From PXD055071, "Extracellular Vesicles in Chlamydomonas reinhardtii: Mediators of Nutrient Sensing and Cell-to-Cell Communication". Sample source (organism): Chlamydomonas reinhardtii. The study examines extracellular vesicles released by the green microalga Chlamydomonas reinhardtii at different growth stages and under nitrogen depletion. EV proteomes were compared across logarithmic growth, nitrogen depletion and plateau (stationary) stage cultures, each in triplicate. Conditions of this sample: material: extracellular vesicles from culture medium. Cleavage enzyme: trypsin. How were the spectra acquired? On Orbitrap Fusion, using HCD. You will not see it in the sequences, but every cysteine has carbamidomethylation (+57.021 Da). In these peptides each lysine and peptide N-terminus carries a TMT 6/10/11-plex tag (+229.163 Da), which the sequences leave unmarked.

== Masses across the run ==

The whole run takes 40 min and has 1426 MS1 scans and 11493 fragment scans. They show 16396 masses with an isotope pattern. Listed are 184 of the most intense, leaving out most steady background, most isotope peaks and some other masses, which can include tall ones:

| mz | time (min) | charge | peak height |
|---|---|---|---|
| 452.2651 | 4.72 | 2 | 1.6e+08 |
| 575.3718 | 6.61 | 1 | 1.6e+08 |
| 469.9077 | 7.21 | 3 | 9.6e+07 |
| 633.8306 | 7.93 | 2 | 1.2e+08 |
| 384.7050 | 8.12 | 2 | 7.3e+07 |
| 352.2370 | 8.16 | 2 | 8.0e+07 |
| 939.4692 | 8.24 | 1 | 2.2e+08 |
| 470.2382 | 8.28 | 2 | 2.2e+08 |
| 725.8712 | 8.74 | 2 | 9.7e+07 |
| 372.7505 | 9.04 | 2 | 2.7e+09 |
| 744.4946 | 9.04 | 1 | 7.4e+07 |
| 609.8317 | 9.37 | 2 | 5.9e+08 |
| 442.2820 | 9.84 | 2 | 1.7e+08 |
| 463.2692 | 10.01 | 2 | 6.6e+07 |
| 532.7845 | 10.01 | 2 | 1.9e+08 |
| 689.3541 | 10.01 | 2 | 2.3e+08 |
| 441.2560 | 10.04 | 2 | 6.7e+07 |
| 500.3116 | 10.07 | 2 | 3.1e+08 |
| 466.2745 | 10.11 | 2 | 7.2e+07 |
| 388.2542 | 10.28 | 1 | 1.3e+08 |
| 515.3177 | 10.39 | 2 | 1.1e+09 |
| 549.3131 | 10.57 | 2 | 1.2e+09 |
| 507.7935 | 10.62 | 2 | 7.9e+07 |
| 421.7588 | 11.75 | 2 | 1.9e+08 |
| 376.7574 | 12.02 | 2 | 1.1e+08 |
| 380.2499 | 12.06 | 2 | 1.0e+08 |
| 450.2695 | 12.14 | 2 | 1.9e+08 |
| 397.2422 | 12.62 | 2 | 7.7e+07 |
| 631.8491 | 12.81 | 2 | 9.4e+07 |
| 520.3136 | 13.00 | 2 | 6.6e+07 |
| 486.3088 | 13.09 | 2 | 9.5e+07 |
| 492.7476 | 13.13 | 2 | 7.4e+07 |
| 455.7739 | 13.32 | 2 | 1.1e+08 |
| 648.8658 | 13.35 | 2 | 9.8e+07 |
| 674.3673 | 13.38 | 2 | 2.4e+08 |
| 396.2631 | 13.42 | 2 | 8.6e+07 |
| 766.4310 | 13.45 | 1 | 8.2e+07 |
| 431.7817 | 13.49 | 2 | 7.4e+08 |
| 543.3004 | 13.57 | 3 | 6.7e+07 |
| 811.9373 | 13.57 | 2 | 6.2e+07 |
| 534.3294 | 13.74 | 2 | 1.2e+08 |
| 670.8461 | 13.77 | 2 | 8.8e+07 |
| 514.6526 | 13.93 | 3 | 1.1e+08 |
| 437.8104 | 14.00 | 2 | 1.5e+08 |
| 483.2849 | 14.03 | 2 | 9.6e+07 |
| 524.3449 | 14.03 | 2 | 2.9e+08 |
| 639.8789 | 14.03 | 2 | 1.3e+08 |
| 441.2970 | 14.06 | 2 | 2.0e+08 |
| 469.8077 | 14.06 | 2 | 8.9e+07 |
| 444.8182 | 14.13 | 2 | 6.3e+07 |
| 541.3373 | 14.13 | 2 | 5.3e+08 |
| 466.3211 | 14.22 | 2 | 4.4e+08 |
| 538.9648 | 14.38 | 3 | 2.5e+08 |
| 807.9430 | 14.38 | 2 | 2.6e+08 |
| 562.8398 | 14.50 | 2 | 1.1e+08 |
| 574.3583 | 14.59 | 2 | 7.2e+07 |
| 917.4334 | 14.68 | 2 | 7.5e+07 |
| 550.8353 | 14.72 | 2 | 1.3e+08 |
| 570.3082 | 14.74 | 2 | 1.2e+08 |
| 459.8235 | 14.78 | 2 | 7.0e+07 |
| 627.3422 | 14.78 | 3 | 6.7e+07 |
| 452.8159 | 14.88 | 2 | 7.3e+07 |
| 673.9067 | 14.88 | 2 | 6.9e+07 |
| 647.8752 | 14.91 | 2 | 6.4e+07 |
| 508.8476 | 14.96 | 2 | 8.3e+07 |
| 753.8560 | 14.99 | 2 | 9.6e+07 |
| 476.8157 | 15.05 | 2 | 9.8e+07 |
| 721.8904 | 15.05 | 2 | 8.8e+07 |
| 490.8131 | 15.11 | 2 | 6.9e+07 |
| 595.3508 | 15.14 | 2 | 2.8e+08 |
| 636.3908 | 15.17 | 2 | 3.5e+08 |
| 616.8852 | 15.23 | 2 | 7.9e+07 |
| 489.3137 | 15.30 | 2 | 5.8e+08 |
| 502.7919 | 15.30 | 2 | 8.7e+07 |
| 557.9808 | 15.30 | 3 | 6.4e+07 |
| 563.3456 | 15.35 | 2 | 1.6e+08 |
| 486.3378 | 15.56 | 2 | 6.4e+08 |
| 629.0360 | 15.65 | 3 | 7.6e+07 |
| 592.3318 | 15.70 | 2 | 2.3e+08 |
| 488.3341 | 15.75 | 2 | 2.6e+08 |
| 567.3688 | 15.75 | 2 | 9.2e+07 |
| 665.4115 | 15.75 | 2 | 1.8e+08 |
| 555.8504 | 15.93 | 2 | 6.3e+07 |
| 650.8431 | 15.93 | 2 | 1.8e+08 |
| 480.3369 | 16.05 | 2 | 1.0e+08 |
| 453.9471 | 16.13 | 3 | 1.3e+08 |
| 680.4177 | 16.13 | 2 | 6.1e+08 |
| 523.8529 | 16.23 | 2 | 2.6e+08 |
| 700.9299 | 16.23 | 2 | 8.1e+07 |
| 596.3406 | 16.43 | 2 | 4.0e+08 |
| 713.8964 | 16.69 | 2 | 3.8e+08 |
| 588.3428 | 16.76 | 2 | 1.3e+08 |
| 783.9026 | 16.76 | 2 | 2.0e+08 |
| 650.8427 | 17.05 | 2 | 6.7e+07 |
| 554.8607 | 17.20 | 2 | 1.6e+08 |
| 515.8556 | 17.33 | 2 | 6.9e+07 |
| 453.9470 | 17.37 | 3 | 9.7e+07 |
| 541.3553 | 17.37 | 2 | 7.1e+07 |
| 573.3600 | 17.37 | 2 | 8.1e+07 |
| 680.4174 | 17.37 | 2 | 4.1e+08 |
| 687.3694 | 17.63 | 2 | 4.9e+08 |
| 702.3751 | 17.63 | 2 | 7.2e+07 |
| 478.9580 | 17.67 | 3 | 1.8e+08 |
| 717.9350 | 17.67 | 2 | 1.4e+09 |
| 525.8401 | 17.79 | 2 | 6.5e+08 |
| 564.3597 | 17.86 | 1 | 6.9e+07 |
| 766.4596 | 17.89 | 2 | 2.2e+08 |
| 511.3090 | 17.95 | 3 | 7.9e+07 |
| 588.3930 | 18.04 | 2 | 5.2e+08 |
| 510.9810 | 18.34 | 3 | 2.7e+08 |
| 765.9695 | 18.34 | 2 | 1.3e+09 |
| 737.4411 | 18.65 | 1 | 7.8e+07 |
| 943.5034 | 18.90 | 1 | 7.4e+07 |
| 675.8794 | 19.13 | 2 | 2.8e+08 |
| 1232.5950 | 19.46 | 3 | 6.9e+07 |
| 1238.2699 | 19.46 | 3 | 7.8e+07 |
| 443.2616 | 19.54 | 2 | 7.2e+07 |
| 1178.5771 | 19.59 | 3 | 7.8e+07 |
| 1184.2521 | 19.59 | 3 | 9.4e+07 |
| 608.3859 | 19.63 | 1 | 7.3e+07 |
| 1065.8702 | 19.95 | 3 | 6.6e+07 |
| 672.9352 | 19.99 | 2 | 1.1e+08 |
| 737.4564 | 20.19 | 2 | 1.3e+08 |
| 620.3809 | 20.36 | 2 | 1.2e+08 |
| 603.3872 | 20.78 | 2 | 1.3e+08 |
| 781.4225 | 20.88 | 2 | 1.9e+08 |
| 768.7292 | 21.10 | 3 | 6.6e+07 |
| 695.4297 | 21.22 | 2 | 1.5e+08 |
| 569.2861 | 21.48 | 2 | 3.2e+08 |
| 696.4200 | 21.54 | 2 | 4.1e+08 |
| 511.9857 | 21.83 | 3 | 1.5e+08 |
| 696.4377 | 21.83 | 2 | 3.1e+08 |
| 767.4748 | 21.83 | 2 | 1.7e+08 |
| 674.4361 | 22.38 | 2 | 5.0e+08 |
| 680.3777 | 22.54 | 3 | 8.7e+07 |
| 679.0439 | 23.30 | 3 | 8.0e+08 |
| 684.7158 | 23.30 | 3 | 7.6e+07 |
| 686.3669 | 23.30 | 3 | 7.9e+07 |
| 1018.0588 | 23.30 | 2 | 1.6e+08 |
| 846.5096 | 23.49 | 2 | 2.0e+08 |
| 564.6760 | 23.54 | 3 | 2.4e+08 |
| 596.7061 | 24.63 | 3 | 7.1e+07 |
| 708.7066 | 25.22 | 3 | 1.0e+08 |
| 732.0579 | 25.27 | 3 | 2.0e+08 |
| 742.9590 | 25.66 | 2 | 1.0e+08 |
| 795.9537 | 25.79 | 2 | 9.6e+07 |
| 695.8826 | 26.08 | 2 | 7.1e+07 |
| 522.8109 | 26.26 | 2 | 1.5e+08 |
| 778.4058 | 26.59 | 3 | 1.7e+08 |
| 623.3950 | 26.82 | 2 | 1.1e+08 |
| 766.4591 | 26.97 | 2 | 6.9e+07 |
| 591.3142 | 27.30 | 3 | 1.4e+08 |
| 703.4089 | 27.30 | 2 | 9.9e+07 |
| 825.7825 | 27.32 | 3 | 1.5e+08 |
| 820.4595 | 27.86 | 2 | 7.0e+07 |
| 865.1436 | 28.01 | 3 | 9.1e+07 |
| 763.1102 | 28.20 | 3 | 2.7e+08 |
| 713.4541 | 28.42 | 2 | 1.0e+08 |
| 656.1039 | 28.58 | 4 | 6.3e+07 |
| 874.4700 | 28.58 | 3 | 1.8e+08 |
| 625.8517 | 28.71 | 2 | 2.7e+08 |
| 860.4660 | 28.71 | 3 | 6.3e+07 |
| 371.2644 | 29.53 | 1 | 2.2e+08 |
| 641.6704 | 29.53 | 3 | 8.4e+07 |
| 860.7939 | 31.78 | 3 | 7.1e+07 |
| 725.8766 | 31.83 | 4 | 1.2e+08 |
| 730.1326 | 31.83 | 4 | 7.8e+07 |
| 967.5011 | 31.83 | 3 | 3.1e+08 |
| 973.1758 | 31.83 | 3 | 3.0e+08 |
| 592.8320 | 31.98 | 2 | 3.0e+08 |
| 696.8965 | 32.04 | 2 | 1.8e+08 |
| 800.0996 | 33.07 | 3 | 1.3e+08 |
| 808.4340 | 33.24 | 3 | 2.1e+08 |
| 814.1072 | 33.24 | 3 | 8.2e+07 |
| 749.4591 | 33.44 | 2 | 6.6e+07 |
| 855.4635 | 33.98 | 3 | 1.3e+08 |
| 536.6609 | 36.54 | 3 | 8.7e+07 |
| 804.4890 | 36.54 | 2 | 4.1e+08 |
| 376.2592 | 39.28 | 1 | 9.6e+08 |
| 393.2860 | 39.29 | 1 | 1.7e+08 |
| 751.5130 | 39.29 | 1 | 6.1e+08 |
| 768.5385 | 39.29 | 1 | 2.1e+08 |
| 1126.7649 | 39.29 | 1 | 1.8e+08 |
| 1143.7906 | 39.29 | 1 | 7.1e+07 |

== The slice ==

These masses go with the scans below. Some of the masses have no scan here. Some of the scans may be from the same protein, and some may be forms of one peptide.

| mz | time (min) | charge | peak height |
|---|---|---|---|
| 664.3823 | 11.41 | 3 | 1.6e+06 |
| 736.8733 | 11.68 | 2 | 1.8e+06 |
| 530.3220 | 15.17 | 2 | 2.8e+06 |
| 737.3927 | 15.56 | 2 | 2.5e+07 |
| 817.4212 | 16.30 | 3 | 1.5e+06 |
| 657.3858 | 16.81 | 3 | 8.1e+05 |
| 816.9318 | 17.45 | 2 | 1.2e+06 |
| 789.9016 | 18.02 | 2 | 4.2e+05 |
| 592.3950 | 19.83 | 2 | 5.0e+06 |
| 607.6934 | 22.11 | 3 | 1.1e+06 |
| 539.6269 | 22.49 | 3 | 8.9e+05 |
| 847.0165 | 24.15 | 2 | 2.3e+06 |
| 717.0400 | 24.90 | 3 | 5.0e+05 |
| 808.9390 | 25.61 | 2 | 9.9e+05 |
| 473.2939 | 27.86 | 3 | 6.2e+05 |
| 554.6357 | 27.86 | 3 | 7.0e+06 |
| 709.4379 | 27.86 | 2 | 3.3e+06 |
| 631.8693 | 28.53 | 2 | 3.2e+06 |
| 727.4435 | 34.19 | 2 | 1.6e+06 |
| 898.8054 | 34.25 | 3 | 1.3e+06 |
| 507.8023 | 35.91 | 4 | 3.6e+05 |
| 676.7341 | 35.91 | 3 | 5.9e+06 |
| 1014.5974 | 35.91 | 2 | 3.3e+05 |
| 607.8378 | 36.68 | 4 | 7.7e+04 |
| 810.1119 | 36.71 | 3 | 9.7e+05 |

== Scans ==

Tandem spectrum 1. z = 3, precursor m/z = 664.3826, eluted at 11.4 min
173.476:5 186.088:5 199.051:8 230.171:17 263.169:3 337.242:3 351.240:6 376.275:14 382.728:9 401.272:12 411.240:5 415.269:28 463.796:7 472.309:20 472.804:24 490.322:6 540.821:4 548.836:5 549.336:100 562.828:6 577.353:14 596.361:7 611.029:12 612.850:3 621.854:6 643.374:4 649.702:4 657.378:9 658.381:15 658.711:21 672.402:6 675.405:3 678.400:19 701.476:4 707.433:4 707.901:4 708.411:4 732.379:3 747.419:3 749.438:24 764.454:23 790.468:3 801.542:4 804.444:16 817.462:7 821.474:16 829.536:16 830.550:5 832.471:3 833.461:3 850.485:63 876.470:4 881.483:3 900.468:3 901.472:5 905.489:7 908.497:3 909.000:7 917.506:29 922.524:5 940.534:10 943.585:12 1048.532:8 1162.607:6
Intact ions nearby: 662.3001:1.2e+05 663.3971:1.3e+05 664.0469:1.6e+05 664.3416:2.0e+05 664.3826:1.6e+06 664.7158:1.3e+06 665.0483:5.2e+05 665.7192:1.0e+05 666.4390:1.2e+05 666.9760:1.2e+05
Best match: not identified

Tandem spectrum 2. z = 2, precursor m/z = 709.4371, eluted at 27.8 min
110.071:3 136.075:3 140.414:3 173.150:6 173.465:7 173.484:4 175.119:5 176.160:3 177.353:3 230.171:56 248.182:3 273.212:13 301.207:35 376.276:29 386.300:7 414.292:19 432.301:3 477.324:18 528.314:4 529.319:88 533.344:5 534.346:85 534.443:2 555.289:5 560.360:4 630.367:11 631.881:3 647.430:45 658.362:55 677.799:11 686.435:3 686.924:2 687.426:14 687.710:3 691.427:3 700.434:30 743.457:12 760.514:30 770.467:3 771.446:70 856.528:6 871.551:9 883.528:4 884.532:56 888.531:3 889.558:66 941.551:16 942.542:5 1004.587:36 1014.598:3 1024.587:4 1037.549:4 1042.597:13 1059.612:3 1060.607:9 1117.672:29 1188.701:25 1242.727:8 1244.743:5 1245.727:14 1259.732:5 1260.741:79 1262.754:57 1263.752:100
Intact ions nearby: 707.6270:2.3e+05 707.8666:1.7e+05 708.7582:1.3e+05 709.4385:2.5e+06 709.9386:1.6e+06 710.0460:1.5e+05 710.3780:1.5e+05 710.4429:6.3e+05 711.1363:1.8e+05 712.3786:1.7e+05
Best match: ALDELIGTK
Estimated probability: 0.99
From: Rab-GAP TBC domain-containing protein (CHLRE_17g737050v5, A0A2K3CRG0)
Fragment annotation: 230.171 (whole tag), 273.212 (a1), 301.207 (b1), 376.276 (y1), 386.300 (a2), 414.292 (b2), 477.324 (y2), 529.319 (b3), 534.346 (y3), 630.367 (a4), 647.430 (y4), 658.362 (b4), 700.434 (precursor-18^2+), 743.457 (a5), 760.514 (y5), 771.446 (b5), 871.551 (y6-18), 884.532 (b6), 889.558 (y6), 941.551 (b7), 1004.587 (y7), 1024.587 (b8-18), 1042.597 (b8), 1117.672 (y8)

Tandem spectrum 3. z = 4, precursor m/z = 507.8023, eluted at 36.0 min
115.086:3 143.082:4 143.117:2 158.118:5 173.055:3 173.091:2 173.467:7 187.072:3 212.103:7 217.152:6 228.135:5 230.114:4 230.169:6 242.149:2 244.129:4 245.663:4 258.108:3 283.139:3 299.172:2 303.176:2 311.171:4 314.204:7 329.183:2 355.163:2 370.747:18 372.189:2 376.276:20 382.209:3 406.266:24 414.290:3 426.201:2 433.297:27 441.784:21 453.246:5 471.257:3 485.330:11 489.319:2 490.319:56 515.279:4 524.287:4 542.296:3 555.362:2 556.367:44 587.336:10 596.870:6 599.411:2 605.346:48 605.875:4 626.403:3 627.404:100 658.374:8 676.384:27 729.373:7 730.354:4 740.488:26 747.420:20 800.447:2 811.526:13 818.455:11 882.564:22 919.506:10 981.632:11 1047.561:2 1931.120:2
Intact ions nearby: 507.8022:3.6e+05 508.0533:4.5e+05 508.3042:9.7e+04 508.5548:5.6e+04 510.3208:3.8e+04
Best match: LAAAALAAVQTAAADGGK
Estimated probability: 0.99
From: PBP domain-containing protein (CHLRE_15g635067v5, A0A2K3CWD5)
Fragment annotation: 115.086 (int AA-28), 143.082 (int AA), 173.055 (int DG), 173.091 (int TA), 187.072 (int AD), 212.103 (int QT-18), 217.152 (y2^2+), 228.135 (int VQ), 230.114 (int QT), 230.169 (whole tag), 242.149 (int AAV), 244.129 (int TAA), 245.663 (y3^2+), 258.108 (int AAD), 299.172 (int AVQ), 303.176 (y4^2+), 311.171 (int VQT-18), 329.183 (int VQT), 372.189 (int QTAA), 376.276 (y1), 414.290 (b2), 433.297 (y2), 485.330 (b3), 490.319 (y3), 515.279 (y9-18^2+), 524.287 (y9^2+), 556.367 (b4), 587.336 (y4-18), 599.411 (a5), 605.346 (y4), 627.404 (b5), 658.374 (y5-18), 676.384 (y5), 740.488 (b6), 747.420 (y6), 800.447 (y7-18), 811.526 (b7), 818.455 (y7), 882.564 (b8), 919.506 (y8), 981.632 (b9), 1047.561 (y9)

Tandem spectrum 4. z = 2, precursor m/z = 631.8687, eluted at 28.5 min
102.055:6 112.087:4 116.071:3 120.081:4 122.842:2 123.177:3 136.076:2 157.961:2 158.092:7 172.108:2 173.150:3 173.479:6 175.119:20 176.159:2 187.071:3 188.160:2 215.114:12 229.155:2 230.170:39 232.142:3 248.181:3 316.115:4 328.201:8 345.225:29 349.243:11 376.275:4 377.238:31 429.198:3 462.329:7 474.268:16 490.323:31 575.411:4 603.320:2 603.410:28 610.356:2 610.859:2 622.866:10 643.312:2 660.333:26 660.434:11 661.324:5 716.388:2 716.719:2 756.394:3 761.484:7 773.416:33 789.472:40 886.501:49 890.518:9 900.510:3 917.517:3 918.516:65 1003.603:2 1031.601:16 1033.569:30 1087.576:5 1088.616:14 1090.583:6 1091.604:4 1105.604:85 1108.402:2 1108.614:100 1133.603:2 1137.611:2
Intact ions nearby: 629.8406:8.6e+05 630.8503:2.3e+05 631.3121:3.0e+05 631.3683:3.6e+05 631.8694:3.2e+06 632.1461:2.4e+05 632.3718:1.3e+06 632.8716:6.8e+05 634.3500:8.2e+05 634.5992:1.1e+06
Best match: FLIGEELGR
Estimated probability: 0.99
From: non-specific serine/threonine protein kinase (CHLRE_01g016570v5, A0A2K3E5W6)
Fragment annotation: 102.055 (imm. E), 112.087 (imm. R-17), 120.081 (imm. F), 158.092 (y1-17), 175.119 (y1), 187.071 (int GE), 215.114 (y2-17), 230.170 (whole tag), 232.142 (y2), 316.115 (int GEE), 328.201 (y3-17), 345.225 (y3), 349.243 (a1), 377.238 (b1), 429.198 (int IGEE), 462.329 (a2), 474.268 (y4), 490.323 (b2), 575.411 (a3), 603.410 (b3), 622.866 (precursor-18^2+), 643.312 (y6-17), 660.333 (y6), 660.434 (b4), 756.394 (y7-17), 773.416 (y7), 789.472 (b5), 886.501 (y8), 890.518 (a6), 900.510 (b6-18), 918.516 (b6), 1003.603 (a7), 1031.601 (b7), 1088.616 (b8)

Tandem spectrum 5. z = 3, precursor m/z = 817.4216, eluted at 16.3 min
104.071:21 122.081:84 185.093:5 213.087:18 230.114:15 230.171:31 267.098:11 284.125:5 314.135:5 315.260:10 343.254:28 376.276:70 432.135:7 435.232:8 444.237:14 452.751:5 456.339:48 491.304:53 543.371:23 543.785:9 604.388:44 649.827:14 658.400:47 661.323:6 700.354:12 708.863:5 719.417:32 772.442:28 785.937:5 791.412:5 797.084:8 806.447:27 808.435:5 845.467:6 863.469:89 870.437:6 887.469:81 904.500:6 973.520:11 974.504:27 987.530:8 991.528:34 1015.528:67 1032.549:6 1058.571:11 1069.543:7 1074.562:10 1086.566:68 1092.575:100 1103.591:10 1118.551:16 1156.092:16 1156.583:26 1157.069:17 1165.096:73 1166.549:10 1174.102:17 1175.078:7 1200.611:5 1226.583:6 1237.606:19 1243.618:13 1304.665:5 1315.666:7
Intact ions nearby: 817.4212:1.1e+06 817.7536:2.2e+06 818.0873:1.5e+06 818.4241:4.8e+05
Best match: unknown

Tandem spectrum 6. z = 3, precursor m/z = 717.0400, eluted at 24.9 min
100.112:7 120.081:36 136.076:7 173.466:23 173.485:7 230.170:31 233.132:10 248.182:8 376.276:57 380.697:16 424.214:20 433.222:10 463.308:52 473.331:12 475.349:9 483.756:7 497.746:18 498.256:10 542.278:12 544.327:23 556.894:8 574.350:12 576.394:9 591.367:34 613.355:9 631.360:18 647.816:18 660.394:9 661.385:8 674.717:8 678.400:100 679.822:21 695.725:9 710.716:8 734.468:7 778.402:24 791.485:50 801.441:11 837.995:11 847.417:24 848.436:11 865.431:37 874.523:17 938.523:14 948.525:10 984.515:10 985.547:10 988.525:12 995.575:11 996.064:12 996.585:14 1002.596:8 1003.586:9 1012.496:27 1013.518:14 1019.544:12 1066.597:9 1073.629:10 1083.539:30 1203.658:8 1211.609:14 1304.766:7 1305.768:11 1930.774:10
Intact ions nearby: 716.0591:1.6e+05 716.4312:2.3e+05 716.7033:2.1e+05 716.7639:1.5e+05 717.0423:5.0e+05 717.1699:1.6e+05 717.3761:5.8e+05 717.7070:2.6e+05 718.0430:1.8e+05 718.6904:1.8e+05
Best match: GGSISM[Oxidation]SFAQM[Oxidation]LSQSK
Estimated probability: 0.99
From: Uncharacterized protein (CHLRE_06g251000v5, A8HYQ6)
Fragment annotation: 120.081 (imm. F), 230.170 (whole tag), 376.276 (y1), 463.308 (y2), 544.327 (b4), 574.350 (y3-17), 591.367 (y3), 613.355 (b5-18), 631.360 (b5), 660.394 (y4-18), 678.400 (y4), 778.402 (b6), 791.485 (y5), 847.417 (b7-18), 865.431 (b7), 874.523 (y6-64), 938.523 (y6), 1012.496 (b8), 1019.544 (b9-64), 1066.597 (y7), 1083.539 (b9), 1211.609 (b10)

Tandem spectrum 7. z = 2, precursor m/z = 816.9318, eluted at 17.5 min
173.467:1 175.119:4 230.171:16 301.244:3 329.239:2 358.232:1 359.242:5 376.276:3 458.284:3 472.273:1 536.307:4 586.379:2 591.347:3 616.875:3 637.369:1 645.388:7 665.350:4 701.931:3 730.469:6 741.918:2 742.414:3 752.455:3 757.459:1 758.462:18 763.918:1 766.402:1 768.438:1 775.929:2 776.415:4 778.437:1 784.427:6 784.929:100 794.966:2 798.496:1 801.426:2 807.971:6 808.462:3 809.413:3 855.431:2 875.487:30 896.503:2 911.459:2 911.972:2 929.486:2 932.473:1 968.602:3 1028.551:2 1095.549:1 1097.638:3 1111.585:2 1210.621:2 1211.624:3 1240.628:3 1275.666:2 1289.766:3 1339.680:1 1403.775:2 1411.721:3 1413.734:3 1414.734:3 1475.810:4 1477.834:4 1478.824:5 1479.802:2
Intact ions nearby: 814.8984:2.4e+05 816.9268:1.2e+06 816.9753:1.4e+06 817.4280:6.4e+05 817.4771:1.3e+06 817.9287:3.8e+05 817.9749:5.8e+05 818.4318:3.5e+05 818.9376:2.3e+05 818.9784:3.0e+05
Best match: VEM[Oxidation]VQGAAQDALR
Estimated probability: 0.80
Next best: none of these 0.20
From: Pherophorin domain-containing protein (CHLRE_16g654600v5, A0A2K3CT33), if the peptide is right
Fragment annotation: 175.119 (y1), 230.171 (whole tag), 301.244 (a1), 329.239 (b1), 359.242 (y3), 458.284 (b2), 801.426 (y8), 896.503 (b7-64), 929.486 (y9), 1028.551 (y10), 1111.585 (y11-64), 1240.628 (y12-64)

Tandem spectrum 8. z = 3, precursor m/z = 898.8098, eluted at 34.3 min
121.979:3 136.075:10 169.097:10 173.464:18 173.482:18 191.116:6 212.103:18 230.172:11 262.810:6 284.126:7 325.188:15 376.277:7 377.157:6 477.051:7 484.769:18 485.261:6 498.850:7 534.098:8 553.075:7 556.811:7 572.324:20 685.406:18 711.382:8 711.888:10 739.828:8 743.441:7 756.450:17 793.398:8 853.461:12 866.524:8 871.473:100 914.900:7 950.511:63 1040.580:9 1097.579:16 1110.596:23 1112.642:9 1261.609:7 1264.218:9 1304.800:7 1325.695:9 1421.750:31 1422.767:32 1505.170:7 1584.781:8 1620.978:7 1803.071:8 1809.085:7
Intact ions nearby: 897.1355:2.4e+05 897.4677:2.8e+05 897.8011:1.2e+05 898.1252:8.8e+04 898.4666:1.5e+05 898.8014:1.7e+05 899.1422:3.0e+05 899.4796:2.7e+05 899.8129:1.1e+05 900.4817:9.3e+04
Best match: AAEALADPAAYPNLFPHLDEALR
Estimated probability: 0.90
From: Coatomer subunit beta' (CHLRE_02g118500v5, A8JGS8)
Fragment annotation: 136.075 (imm. Y), 169.097 (int PA), 212.103 (int PN), 230.172 (whole tag), 284.126 (int ADP), 325.188 (int PNL), 572.324 (b4), 685.406 (b5), 711.382 (y12^2+), 711.888 (y12^2+ M+1), 756.450 (b6), 853.461 (y7), 871.473 (b7), 950.511 (y8), 1097.579 (y9), 1110.596 (b10), 1421.750 (y12)

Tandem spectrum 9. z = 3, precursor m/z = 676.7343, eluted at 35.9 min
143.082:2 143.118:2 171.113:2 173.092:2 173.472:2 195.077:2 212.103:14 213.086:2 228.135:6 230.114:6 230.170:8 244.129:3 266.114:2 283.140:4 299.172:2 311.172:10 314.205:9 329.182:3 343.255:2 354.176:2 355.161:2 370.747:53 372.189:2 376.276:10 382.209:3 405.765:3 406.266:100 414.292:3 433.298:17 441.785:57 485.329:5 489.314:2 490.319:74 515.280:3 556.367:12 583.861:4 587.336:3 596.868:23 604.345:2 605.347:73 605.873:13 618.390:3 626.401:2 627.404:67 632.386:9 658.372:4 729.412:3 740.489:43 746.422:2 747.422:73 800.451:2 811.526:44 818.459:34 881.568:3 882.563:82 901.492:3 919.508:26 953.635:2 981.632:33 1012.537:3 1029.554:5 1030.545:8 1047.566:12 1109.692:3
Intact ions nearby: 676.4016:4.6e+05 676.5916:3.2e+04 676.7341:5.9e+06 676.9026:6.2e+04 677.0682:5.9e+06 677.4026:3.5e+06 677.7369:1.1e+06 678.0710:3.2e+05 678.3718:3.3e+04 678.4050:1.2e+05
Same neutral mass as scan 3, at another charge and at about the same time. The peaks in common include scan 3's y1, y2, y3, y4, y6, y7, y8 and y9.
Best match: LAAAALAAVQTAAADGGK
Estimated probability: 0.99
From: PBP domain-containing protein (CHLRE_15g635067v5, A0A2K3CWD5)
Fragment annotation: 143.082 (int AA), 143.118 (int AV-28), 171.113 (int AV), 173.092 (int TA), 212.103 (int QT-18), 228.135 (int VQ), 230.114 (int QT), 230.170 (whole tag), 244.129 (int TAA), 299.172 (int AVQ), 311.172 (int VQT-18), 329.182 (int VQT), 343.255 (b1), 372.189 (int QTAA), 376.276 (y1), 414.292 (b2), 433.298 (y2), 485.329 (b3), 490.319 (y3), 515.280 (y9-18^2+), 556.367 (b4), 587.336 (y4-18), 605.347 (y4), 627.404 (b5), 658.372 (y5-18), 729.412 (y6-18), 740.489 (b6), 747.422 (y6), 800.451 (y7-18), 811.526 (b7), 818.459 (y7), 882.563 (b8), 901.492 (y8-18), 919.508 (y8), 953.635 (a9), 981.632 (b9), 1029.554 (y9-18), 1030.545 (y9-17), 1047.566 (y9), 1109.692 (b10)

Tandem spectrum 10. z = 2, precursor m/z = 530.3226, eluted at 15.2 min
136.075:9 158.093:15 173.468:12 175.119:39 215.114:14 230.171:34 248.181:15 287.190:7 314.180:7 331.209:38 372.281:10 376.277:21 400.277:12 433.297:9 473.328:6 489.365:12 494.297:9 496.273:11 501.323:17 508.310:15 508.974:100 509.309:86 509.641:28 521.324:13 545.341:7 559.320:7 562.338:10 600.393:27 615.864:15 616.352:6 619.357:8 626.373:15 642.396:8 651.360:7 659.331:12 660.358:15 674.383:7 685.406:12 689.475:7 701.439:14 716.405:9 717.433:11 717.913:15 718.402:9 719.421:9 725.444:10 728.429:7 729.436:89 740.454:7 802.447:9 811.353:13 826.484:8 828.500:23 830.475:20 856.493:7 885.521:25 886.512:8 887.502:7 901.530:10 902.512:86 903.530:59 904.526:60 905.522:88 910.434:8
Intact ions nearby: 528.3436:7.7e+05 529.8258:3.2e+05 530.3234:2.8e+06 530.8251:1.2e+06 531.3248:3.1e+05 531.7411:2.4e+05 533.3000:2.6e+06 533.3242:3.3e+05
Best match: GITVEVGR
Estimated probability: 0.99
From: Tr-type G domain-containing protein (CHLRE_06g284750v5, A0A2K3DPW5)
Fragment annotation: 158.093 (y1-17), 175.119 (y1), 215.114 (y2-17), 230.171 (whole tag), 287.190 (b1), 314.180 (y3-17), 331.209 (y3), 372.281 (a2), 400.277 (b2), 473.328 (a3), 501.323 (b3), 559.320 (y5), 600.393 (b4), 701.439 (a5), 729.436 (b5), 828.500 (b6), 885.521 (b7)

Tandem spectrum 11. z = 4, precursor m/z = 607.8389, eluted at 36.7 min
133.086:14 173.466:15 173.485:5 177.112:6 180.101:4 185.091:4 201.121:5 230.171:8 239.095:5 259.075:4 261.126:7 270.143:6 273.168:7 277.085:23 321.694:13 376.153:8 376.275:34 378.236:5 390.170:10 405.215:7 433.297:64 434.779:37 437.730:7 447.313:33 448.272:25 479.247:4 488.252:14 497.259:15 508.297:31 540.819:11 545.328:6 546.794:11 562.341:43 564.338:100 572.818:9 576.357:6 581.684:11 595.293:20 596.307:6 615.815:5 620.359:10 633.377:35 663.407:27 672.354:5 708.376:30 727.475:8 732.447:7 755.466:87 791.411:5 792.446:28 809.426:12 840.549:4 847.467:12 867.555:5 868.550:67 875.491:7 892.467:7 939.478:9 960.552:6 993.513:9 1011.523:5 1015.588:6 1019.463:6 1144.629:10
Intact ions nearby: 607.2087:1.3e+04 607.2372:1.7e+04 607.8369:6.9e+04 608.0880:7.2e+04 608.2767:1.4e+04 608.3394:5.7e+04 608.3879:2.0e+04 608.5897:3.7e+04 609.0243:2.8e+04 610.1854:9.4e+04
Best match: DSYLTTTVSSLALDVADAK
Estimated probability: 0.99
From: PBP domain-containing protein (CHLRE_15g635067v5, A0A2K3CWD5)
Fragment annotation: 230.171 (whole tag), 376.275 (y1), 447.313 (y2), 479.247 (int YLTT), 562.341 (y3), 595.293 (b3), 633.377 (y4), 708.376 (b4), 732.447 (y5), 791.411 (b5-18), 809.426 (b5), 847.467 (y6), 892.467 (b6-18), 960.552 (y7), 993.513 (b7-18), 1011.523 (b7)

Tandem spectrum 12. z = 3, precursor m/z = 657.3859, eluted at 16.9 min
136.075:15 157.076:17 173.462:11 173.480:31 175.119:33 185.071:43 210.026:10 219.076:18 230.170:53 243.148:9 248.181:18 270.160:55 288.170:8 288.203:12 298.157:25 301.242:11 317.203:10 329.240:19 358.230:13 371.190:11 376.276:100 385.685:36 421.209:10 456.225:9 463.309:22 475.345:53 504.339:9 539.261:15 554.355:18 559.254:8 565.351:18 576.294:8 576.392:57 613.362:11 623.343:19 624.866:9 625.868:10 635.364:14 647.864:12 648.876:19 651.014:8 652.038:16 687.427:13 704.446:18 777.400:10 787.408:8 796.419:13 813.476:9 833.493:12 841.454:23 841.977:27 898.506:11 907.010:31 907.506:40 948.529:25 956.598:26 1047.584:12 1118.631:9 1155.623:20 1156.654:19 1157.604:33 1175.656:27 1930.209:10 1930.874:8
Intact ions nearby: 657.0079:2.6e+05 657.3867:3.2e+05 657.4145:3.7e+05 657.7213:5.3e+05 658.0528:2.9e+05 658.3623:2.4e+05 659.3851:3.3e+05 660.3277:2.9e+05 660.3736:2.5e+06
Best match: unidentified

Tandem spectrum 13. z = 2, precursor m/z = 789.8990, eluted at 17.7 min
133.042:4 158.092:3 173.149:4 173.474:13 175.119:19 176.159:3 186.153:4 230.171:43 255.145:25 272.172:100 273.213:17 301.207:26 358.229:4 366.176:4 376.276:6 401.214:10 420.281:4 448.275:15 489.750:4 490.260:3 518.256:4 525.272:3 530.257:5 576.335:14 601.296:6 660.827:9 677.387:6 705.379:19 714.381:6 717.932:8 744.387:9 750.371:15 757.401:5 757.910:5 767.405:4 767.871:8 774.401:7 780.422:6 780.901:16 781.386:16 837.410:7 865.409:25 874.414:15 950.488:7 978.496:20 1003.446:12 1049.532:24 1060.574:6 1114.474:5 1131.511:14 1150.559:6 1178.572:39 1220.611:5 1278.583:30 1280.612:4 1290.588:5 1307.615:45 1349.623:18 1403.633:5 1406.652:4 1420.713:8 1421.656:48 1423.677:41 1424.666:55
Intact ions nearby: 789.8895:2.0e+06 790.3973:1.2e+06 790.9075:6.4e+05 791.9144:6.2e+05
Best match: AFQECLAEEPR
Estimated probability: 0.90
From: Tr-type G domain-containing protein (CHLRE_06g284750v5, A0A2K3DPW5)
Fragment annotation: 133.042 (imm. C(cam)), 158.092 (y1-17), 175.119 (y1), 230.171 (whole tag), 255.145 (y2-17), 272.172 (y2), 273.213 (a1), 301.207 (b1), 401.214 (y3), 420.281 (a2), 448.275 (b2), 530.257 (y4), 576.335 (b3), 601.296 (y5), 677.387 (a4), 705.379 (b4), 714.381 (y6), 781.386 (precursor-17^2+), 837.410 (a5), 865.409 (b5), 874.414 (y7), 978.496 (b6), 1003.446 (y8), 1049.532 (b7), 1114.474 (y9-17), 1131.511 (y9), 1178.572 (b8), 1278.583 (y10), 1290.588 (b9-17), 1307.615 (b9)

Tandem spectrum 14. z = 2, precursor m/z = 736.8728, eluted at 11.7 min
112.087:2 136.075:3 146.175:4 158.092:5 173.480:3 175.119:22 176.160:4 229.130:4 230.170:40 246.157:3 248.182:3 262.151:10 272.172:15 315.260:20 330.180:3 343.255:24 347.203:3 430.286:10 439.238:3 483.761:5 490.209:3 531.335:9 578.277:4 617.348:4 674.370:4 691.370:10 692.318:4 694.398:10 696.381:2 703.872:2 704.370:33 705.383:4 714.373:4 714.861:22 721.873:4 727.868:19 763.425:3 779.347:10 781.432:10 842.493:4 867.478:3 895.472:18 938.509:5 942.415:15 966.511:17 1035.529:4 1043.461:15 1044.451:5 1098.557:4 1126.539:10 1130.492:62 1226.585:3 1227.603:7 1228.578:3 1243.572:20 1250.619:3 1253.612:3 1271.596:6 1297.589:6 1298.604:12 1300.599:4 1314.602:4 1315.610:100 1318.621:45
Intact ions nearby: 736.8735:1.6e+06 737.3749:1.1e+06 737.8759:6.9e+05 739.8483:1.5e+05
Best match: LSTYSNACTAR
Estimated probability: 0.99
From: Kazal-like domain-containing protein (CHLRE_17g731800v5, A0A2K3CR10)
Fragment annotation: 112.087 (imm. R-17), 136.075 (imm. Y), 158.092 (y1-17), 175.119 (y1), 229.130 (y2-17), 230.170 (whole tag), 246.157 (y2), 315.260 (a1), 330.180 (y3-17), 343.255 (b1), 347.203 (y3), 430.286 (b2), 490.209 (y4-17), 531.335 (b3), 578.277 (y5), 692.318 (y6), 694.398 (b4), 727.868 (precursor-18^2+), 763.425 (b5-18), 779.347 (y7), 781.432 (b5), 867.478 (a6), 895.472 (b6), 942.415 (y8), 966.511 (b7), 1043.461 (y9), 1126.539 (b8), 1130.492 (y10), 1227.603 (b9)

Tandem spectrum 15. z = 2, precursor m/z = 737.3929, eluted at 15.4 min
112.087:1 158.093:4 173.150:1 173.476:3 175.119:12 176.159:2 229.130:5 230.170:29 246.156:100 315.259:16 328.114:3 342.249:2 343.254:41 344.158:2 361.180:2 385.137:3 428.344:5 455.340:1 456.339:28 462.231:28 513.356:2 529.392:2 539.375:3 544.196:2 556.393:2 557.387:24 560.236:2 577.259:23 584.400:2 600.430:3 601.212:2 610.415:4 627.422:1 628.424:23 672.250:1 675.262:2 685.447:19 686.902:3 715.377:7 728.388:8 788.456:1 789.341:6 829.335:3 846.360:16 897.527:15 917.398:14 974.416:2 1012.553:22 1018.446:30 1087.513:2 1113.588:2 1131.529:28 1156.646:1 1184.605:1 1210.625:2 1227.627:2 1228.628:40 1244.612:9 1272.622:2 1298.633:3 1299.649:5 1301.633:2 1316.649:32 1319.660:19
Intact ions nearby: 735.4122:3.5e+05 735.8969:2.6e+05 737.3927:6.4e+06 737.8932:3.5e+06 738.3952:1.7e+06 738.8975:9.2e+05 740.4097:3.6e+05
Best match: LITAGPDDTDAR
Estimated probability: 0.99
From: PBP domain-containing protein (CHLRE_15g635067v5, A0A2K3CWD5)
Fragment annotation: 112.087 (imm. R-17), 158.093 (y1-17), 175.119 (y1), 229.130 (y2-17), 230.170 (whole tag), 246.156 (y2), 315.259 (a1), 328.114 (int PDD), 343.254 (b1), 344.158 (y3-17), 361.180 (y3), 385.137 (int GPDD), 428.344 (a2), 456.339 (b2), 462.231 (y4), 529.392 (a3), 539.375 (b3-18), 557.387 (b3), 560.236 (y5-17), 577.259 (y5), 600.430 (a4), 610.415 (b4-18), 628.424 (b4), 675.262 (y6-17), 685.447 (b5), 728.388 (precursor-18^2+), 789.341 (y7), 829.335 (y8-17), 846.360 (y8), 897.527 (b7), 917.398 (y9), 1012.553 (b8), 1018.446 (y10), 1131.529 (y11), 1210.625 (b10-18), 1228.628 (b10)

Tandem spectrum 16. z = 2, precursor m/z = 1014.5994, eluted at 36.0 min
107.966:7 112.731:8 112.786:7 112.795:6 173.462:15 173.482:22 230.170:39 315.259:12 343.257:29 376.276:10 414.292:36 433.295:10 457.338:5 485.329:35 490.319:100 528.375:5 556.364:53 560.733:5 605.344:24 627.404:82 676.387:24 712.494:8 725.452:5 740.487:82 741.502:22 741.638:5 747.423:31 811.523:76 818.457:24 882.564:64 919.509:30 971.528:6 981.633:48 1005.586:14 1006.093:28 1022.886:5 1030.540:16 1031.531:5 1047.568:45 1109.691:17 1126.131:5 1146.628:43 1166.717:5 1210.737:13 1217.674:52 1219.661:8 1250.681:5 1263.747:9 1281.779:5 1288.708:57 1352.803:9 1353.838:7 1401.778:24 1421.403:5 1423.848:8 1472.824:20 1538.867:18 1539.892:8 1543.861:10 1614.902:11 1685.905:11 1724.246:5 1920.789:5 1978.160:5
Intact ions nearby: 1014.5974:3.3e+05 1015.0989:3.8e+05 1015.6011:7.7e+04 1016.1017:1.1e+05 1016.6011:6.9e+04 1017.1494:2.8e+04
Same neutral mass as scan 9, at another charge and at about the same time. Shared peaks include that scan's y1, y2, y3, y4, y6, y7, y8 and y9.
Best match: LAAAALAAVQTAAADGGK
Estimated probability: 0.99
From: PBP domain-containing protein (CHLRE_15g635067v5, A0A2K3CWD5)
Fragment annotation: 230.170 (whole tag), 315.259 (a1), 343.257 (b1), 376.276 (y1), 414.292 (b2), 433.295 (y2), 457.338 (a3), 485.329 (b3), 490.319 (y3), 528.375 (a4), 556.364 (b4), 605.344 (y4), 627.404 (b5), 676.387 (y5), 712.494 (a6), 740.487 (b6), 747.423 (y6), 811.523 (b7), 818.457 (y7), 882.564 (b8), 919.509 (y8), 981.633 (b9), 1005.586 (precursor-18^2+), 1006.093 (precursor-17^2+), 1030.540 (y9-17), 1047.568 (y9), 1109.691 (b10), 1146.628 (y10), 1210.737 (b11), 1217.674 (y11), 1263.747 (b12-18), 1281.779 (b12), 1288.708 (y12), 1352.803 (b13), 1401.778 (y13), 1423.848 (b14), 1472.824 (y14), 1538.867 (b15), 1543.861 (y15), 1614.902 (y16)

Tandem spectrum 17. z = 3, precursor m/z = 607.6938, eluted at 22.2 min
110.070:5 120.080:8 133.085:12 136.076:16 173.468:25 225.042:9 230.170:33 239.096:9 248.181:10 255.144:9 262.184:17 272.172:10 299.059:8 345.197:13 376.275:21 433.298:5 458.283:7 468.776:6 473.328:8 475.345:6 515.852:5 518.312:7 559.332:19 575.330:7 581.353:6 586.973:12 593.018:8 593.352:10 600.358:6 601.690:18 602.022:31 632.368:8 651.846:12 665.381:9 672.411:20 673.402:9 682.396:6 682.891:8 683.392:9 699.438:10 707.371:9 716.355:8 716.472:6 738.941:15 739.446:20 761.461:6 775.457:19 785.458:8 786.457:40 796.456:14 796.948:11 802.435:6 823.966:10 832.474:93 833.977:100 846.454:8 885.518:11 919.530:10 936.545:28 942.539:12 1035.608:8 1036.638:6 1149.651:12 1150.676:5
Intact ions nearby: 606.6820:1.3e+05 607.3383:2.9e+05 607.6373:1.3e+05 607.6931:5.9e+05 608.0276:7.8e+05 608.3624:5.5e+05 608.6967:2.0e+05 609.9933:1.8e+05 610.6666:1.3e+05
Best match: DLTLNVGYSKPR
Estimated probability: 0.99
From: Large ribosomal subunit protein uL6 alpha-beta domain-containing protein (CHLRE_09g415950v5, A8J503)
Fragment annotation: 136.076 (imm. Y), 230.170 (whole tag), 255.144 (y2-17), 272.172 (y2), 345.197 (b1), 458.283 (b2), 468.776 (y6^2+), 518.312 (y7^2+), 559.332 (b3), 575.330 (y8^2+), 601.690 (precursor-18^3+), 602.022 (precursor-17^3+), 665.381 (int GYSK), 672.411 (b4), 673.402 (y10-18^2+), 682.396 (y10^2+), 699.438 (y4-17), 716.472 (y4), 738.941 (y11^2+), 739.446 (y11^2+ M+1), 775.457 (b10^2+), 786.457 (b5), 823.966 (b11^2+), 885.518 (b6), 919.530 (y6-17), 936.545 (y6), 942.539 (b7), 1035.608 (y7), 1149.651 (y8)

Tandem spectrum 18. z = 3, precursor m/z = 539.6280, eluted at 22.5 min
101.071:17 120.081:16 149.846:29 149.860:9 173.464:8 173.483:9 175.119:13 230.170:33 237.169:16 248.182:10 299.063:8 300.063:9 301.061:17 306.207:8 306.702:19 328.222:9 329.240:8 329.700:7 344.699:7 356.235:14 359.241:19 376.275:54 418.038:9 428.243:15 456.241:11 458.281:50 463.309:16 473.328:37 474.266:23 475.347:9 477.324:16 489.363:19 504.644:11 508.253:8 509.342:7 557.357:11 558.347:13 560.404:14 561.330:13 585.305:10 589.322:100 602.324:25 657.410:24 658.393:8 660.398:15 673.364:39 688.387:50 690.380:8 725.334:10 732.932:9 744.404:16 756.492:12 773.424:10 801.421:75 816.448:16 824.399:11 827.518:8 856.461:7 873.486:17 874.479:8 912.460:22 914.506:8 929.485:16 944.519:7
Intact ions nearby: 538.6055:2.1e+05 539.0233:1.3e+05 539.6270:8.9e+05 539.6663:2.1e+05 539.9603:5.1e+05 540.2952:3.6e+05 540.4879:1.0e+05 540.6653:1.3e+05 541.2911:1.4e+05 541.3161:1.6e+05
Best match: VEMVQGAAQDALR
Estimated probability: 0.99
From: Pherophorin domain-containing protein (CHLRE_16g654600v5, A0A2K3CT33)
Fragment annotation: 101.071 (imm. Q), 175.119 (y1), 230.170 (whole tag), 329.240 (b1), 359.241 (y3), 456.241 (y9-18^2+), 458.281 (b2), 474.266 (y4), 561.330 (a3), 585.305 (y5-17), 589.322 (b3), 602.324 (y5), 660.398 (a4), 673.364 (y6), 688.387 (b4), 744.404 (y7), 801.421 (y8), 816.448 (b5), 912.460 (y9-17), 929.485 (y9), 944.519 (b7)

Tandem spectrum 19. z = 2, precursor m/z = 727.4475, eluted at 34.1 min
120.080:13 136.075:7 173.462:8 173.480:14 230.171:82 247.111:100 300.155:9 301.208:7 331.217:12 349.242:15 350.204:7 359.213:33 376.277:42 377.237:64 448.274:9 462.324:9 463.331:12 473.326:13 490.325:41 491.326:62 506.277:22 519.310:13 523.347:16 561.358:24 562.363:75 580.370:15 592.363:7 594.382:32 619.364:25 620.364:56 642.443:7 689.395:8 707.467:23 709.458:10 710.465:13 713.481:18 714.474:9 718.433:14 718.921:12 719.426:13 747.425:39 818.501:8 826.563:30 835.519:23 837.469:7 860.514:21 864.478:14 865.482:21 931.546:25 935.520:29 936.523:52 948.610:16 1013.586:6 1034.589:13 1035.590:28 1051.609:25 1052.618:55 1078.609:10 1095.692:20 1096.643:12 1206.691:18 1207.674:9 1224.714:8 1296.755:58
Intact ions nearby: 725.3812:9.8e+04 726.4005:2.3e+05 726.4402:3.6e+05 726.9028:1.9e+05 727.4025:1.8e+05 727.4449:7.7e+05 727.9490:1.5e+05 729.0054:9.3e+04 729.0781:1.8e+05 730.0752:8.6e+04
Best match: EFLQLAFK
Estimated probability: 0.99
From: Intron-binding protein aquarius (CHLRE_06g300750v5, A0A2K3DR41)
Fragment annotation: 120.080 (imm. F), 230.171 (whole tag), 331.217 (a1), 359.213 (b1), 376.277 (y1), 506.277 (b2), 523.347 (y2), 594.382 (y3), 619.364 (b3), 707.467 (y4), 718.433 (precursor-18^2+), 718.921 (precursor-17^2+), 719.426 (a4), 747.425 (b4), 818.501 (y5-17), 835.519 (y5), 860.514 (b5), 931.546 (b6), 948.610 (y6), 1078.609 (b7), 1095.692 (y7)

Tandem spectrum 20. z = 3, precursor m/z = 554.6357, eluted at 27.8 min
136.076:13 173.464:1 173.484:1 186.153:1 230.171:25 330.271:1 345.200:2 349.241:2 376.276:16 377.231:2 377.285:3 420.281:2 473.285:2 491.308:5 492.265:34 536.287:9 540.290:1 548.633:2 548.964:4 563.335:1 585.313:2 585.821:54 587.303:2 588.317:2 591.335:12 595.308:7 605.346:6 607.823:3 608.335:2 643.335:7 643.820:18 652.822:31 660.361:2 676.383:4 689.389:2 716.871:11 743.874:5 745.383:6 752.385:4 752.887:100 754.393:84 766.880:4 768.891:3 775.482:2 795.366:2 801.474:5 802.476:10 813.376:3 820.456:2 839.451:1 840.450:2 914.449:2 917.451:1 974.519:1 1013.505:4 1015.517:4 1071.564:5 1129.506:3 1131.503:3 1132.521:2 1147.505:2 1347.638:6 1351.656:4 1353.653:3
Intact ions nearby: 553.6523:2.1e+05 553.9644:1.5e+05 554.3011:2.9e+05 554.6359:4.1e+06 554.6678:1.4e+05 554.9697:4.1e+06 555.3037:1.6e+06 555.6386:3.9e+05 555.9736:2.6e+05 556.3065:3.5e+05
Best match: DFLARCFM[Oxidation]K
Estimated probability: 0.40
Next best: none of these 0.60
From: non-specific serine/threonine protein kinase (CHLRE_01g016570v5, A0A2K3E5W6), if the peptide is right
Fragment annotation: 230.171 (whole tag), 345.200 (b1), 376.276 (y1), 492.265 (b2), 548.633 (precursor-18^3+), 548.964 (precursor-17^3+), 585.821 (y7^2+), 605.346 (b3), 643.820 (b8^2+), 676.383 (b4), 813.376 (y4-17), 974.519 (b6-18)

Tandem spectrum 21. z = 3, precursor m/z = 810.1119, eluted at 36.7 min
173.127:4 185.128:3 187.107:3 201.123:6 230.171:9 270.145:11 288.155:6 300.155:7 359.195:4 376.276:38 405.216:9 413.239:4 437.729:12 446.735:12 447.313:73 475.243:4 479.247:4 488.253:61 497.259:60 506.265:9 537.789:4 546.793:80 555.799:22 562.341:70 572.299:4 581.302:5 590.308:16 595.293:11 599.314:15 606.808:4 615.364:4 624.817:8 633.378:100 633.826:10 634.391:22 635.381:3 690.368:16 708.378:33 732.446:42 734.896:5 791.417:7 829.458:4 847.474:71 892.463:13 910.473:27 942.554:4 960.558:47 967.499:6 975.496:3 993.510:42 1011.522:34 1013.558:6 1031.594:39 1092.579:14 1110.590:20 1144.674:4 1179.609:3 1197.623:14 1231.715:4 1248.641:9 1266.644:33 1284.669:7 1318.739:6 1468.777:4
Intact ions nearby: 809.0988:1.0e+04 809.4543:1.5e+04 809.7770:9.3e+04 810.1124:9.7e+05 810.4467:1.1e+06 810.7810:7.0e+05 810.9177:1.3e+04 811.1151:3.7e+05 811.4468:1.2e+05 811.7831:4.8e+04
Same neutral mass as scan 11, in a different charge state and at about the same time. Shared peaks include that scan's b7, y1, y2, y3, y4, y5, y6 and y7.
Best match: DSYLTTTVSSLALDVADAK
Estimated probability: 0.99
From: PBP domain-containing protein (CHLRE_15g635067v5, A0A2K3CWD5)
Fragment annotation: 173.127 (int TV-28), 185.128 (int LA), 187.107 (int VS), 201.123 (int TV), 230.171 (whole tag), 270.145 (int TVS-18), 288.155 (int TVS), 300.155 (int ALD), 359.195 (int SSLA), 376.276 (y1), 413.239 (int LALD), 447.313 (y2), 562.341 (y3), 595.293 (b3), 615.364 (y4-18), 633.378 (y4), 690.368 (b4-18), 708.378 (b4), 732.446 (y5), 791.417 (b5-18), 829.458 (y6-18), 847.474 (y6), 892.463 (b6-18), 910.473 (b6), 942.554 (y7-18), 960.558 (y7), 993.510 (b7-18), 1011.522 (b7), 1031.594 (y8), 1092.579 (b8-18), 1110.590 (b8), 1144.674 (y9), 1179.609 (b9-18), 1197.623 (b9), 1231.715 (y10), 1266.644 (b10-18), 1318.739 (y11), 1468.777 (b12)

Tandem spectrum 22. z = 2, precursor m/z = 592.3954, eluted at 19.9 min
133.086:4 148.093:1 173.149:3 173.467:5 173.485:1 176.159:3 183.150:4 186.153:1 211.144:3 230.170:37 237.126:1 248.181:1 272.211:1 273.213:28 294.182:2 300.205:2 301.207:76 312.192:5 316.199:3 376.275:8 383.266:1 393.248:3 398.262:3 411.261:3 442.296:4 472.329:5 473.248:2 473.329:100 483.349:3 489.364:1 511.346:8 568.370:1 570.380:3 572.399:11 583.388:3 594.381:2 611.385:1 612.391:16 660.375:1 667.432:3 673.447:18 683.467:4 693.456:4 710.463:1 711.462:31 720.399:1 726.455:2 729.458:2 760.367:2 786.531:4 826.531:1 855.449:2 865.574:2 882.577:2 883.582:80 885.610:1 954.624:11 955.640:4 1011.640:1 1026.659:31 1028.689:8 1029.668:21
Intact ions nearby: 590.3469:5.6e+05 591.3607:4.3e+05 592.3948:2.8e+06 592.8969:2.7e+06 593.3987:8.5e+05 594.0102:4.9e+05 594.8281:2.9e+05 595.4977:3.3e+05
Best match: APITVPK
Estimated probability: 0.99
From: Large ribosomal subunit protein uL6 alpha-beta domain-containing protein (CHLRE_09g415950v5, A8J503)
Fragment annotation: 183.150 (int PI-28), 211.144 (int PI), 230.170 (whole tag), 273.213 (a1), 294.182 (int PIT-18), 301.207 (b1), 312.192 (int PIT), 376.275 (y1), 398.262 (b2), 411.261 (int PITV), 442.296 (y6^2+), 473.329 (y2), 483.349 (a3), 511.346 (b3), 572.399 (y3), 583.388 (precursor-18^2+), 594.381 (b4-18), 612.391 (b4), 673.447 (y4), 683.467 (a5), 693.456 (b5-18), 711.462 (b5), 786.531 (y5), 865.574 (y6-18), 883.582 (y6)

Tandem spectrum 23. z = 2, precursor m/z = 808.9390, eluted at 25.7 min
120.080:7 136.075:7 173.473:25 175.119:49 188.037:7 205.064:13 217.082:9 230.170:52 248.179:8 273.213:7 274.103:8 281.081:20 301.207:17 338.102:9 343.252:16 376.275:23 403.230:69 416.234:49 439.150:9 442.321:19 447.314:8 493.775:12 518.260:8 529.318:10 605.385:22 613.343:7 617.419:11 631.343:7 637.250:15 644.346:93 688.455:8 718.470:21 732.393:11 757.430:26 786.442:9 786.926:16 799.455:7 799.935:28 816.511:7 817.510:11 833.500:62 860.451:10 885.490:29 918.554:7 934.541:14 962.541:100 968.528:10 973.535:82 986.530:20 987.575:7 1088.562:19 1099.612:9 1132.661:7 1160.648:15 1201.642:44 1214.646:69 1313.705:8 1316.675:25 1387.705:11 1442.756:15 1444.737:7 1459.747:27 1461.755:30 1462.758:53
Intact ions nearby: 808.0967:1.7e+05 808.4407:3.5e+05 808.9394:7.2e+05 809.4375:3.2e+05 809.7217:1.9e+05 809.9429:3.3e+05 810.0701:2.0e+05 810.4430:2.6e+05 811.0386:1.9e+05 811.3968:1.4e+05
Best match: ADLDLQTLDVER
Estimated probability: 0.99
From: Uncharacterized protein (CHLRE_16g658900v5, A0A2K3CTE7)
Fragment annotation: 175.119 (y1), 230.170 (whole tag), 273.213 (a1), 301.207 (b1), 403.230 (y3), 416.234 (b2), 518.260 (y4), 529.318 (b3), 631.343 (y5), 644.346 (b4), 732.393 (y6), 757.430 (b5), 799.935 (precursor-18^2+), 860.451 (y7), 885.490 (b6), 968.528 (b7-18), 973.535 (y8), 986.530 (b7), 1088.562 (y9), 1099.612 (b8), 1201.642 (y10), 1214.646 (b9), 1313.705 (b10), 1316.675 (y11), 1442.756 (b11)

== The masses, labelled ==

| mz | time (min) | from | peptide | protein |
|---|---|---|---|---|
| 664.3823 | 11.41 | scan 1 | unknown | - |
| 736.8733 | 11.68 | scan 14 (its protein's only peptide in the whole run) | LSTYSNACTAR | Kazal-like domain-containing protein (A0A2K3CR10) (rests on one peptide) |
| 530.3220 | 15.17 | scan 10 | GITVEVGR | Tr-type G domain-containing protein (A0A2K3DPW5) |
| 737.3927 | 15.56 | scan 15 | LITAGPDDTDAR | PBP domain-containing protein (A0A2K3CWD5) |
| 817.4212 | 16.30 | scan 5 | unknown | - |
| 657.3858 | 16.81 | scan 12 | unknown | - |
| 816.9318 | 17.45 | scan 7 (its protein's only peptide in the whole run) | VEM[Oxidation]VQGAAQDALR (uncertain) | Pherophorin domain-containing protein (A0A2K3CT33), if the peptide is right (rests on one peptide) |
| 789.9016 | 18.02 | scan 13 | AFQECLAEEPR | Tr-type G domain-containing protein (A0A2K3DPW5) |
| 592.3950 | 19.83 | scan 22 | APITVPK | Large ribosomal subunit protein uL6 alpha-beta domain-containing protein (A8J503) |
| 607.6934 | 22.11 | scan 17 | DLTLNVGYSKPR | Large ribosomal subunit protein uL6 alpha-beta domain-containing protein (A8J503) |
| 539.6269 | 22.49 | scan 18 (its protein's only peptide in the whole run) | VEMVQGAAQDALR | Pherophorin domain-containing protein (A0A2K3CT33) (rests on one peptide) |
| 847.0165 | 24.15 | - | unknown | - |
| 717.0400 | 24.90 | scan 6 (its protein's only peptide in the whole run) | GGSISM[Oxidation]SFAQM[Oxidation]LSQSK | Uncharacterized protein (A8HYQ6) (rests on one peptide) |
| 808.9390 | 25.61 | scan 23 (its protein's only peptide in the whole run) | ADLDLQTLDVER | Uncharacterized protein (A0A2K3CTE7) (rests on one peptide) |
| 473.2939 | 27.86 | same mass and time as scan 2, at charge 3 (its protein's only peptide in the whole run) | ALDELIGTK | Rab-GAP TBC domain-containing protein (A0A2K3CRG0) (rests on one peptide) |
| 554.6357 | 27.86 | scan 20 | DFLARCFM[Oxidation]K (only a guess) | non-specific serine/threonine protein kinase (A0A2K3E5W6), if the peptide is right |
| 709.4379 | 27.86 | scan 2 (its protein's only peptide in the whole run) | ALDELIGTK | Rab-GAP TBC domain-containing protein (A0A2K3CRG0) (rests on one peptide) |
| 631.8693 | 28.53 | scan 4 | FLIGEELGR | non-specific serine/threonine protein kinase (A0A2K3E5W6) |
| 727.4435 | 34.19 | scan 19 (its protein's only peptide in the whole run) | EFLQLAFK | Intron-binding protein aquarius (A0A2K3DR41) (rests on one peptide) |
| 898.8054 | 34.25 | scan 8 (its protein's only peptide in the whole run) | AAEALADPAAYPNLFPHLDEALR | Coatomer subunit beta' (A8JGS8) (rests on one peptide) |
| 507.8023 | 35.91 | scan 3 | LAAAALAAVQTAAADGGK | PBP domain-containing protein (A0A2K3CWD5) |
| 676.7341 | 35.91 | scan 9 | LAAAALAAVQTAAADGGK | PBP domain-containing protein (A0A2K3CWD5) |
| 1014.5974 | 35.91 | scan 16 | LAAAALAAVQTAAADGGK | PBP domain-containing protein (A0A2K3CWD5) |
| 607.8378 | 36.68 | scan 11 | DSYLTTTVSSLALDVADAK | PBP domain-containing protein (A0A2K3CWD5) |
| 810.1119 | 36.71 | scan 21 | DSYLTTTVSSLALDVADAK | PBP domain-containing protein (A0A2K3CWD5) |

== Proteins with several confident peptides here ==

- Scans 3, 9, 11, 15, 16 and 21: 3 peptides of PBP domain-containing protein (CHLRE_15g635067v5, A0A2K3CWD5). These scans cover residues 415-433, 458-469 and 681-698 of its 857 residues.
- Scans 10 and 13: 2 peptides of Tr-type G domain-containing protein (CHLRE_06g284750v5, A0A2K3DPW5). These scans cover residues 131-141 and 206-213 of its 574 residues.
- Scans 17 and 22: 2 peptides of Large ribosomal subunit protein uL6 alpha-beta domain-containing protein (CHLRE_09g415950v5, A8J503). These scans cover residues 32-38 and 127-138 of its 207 residues.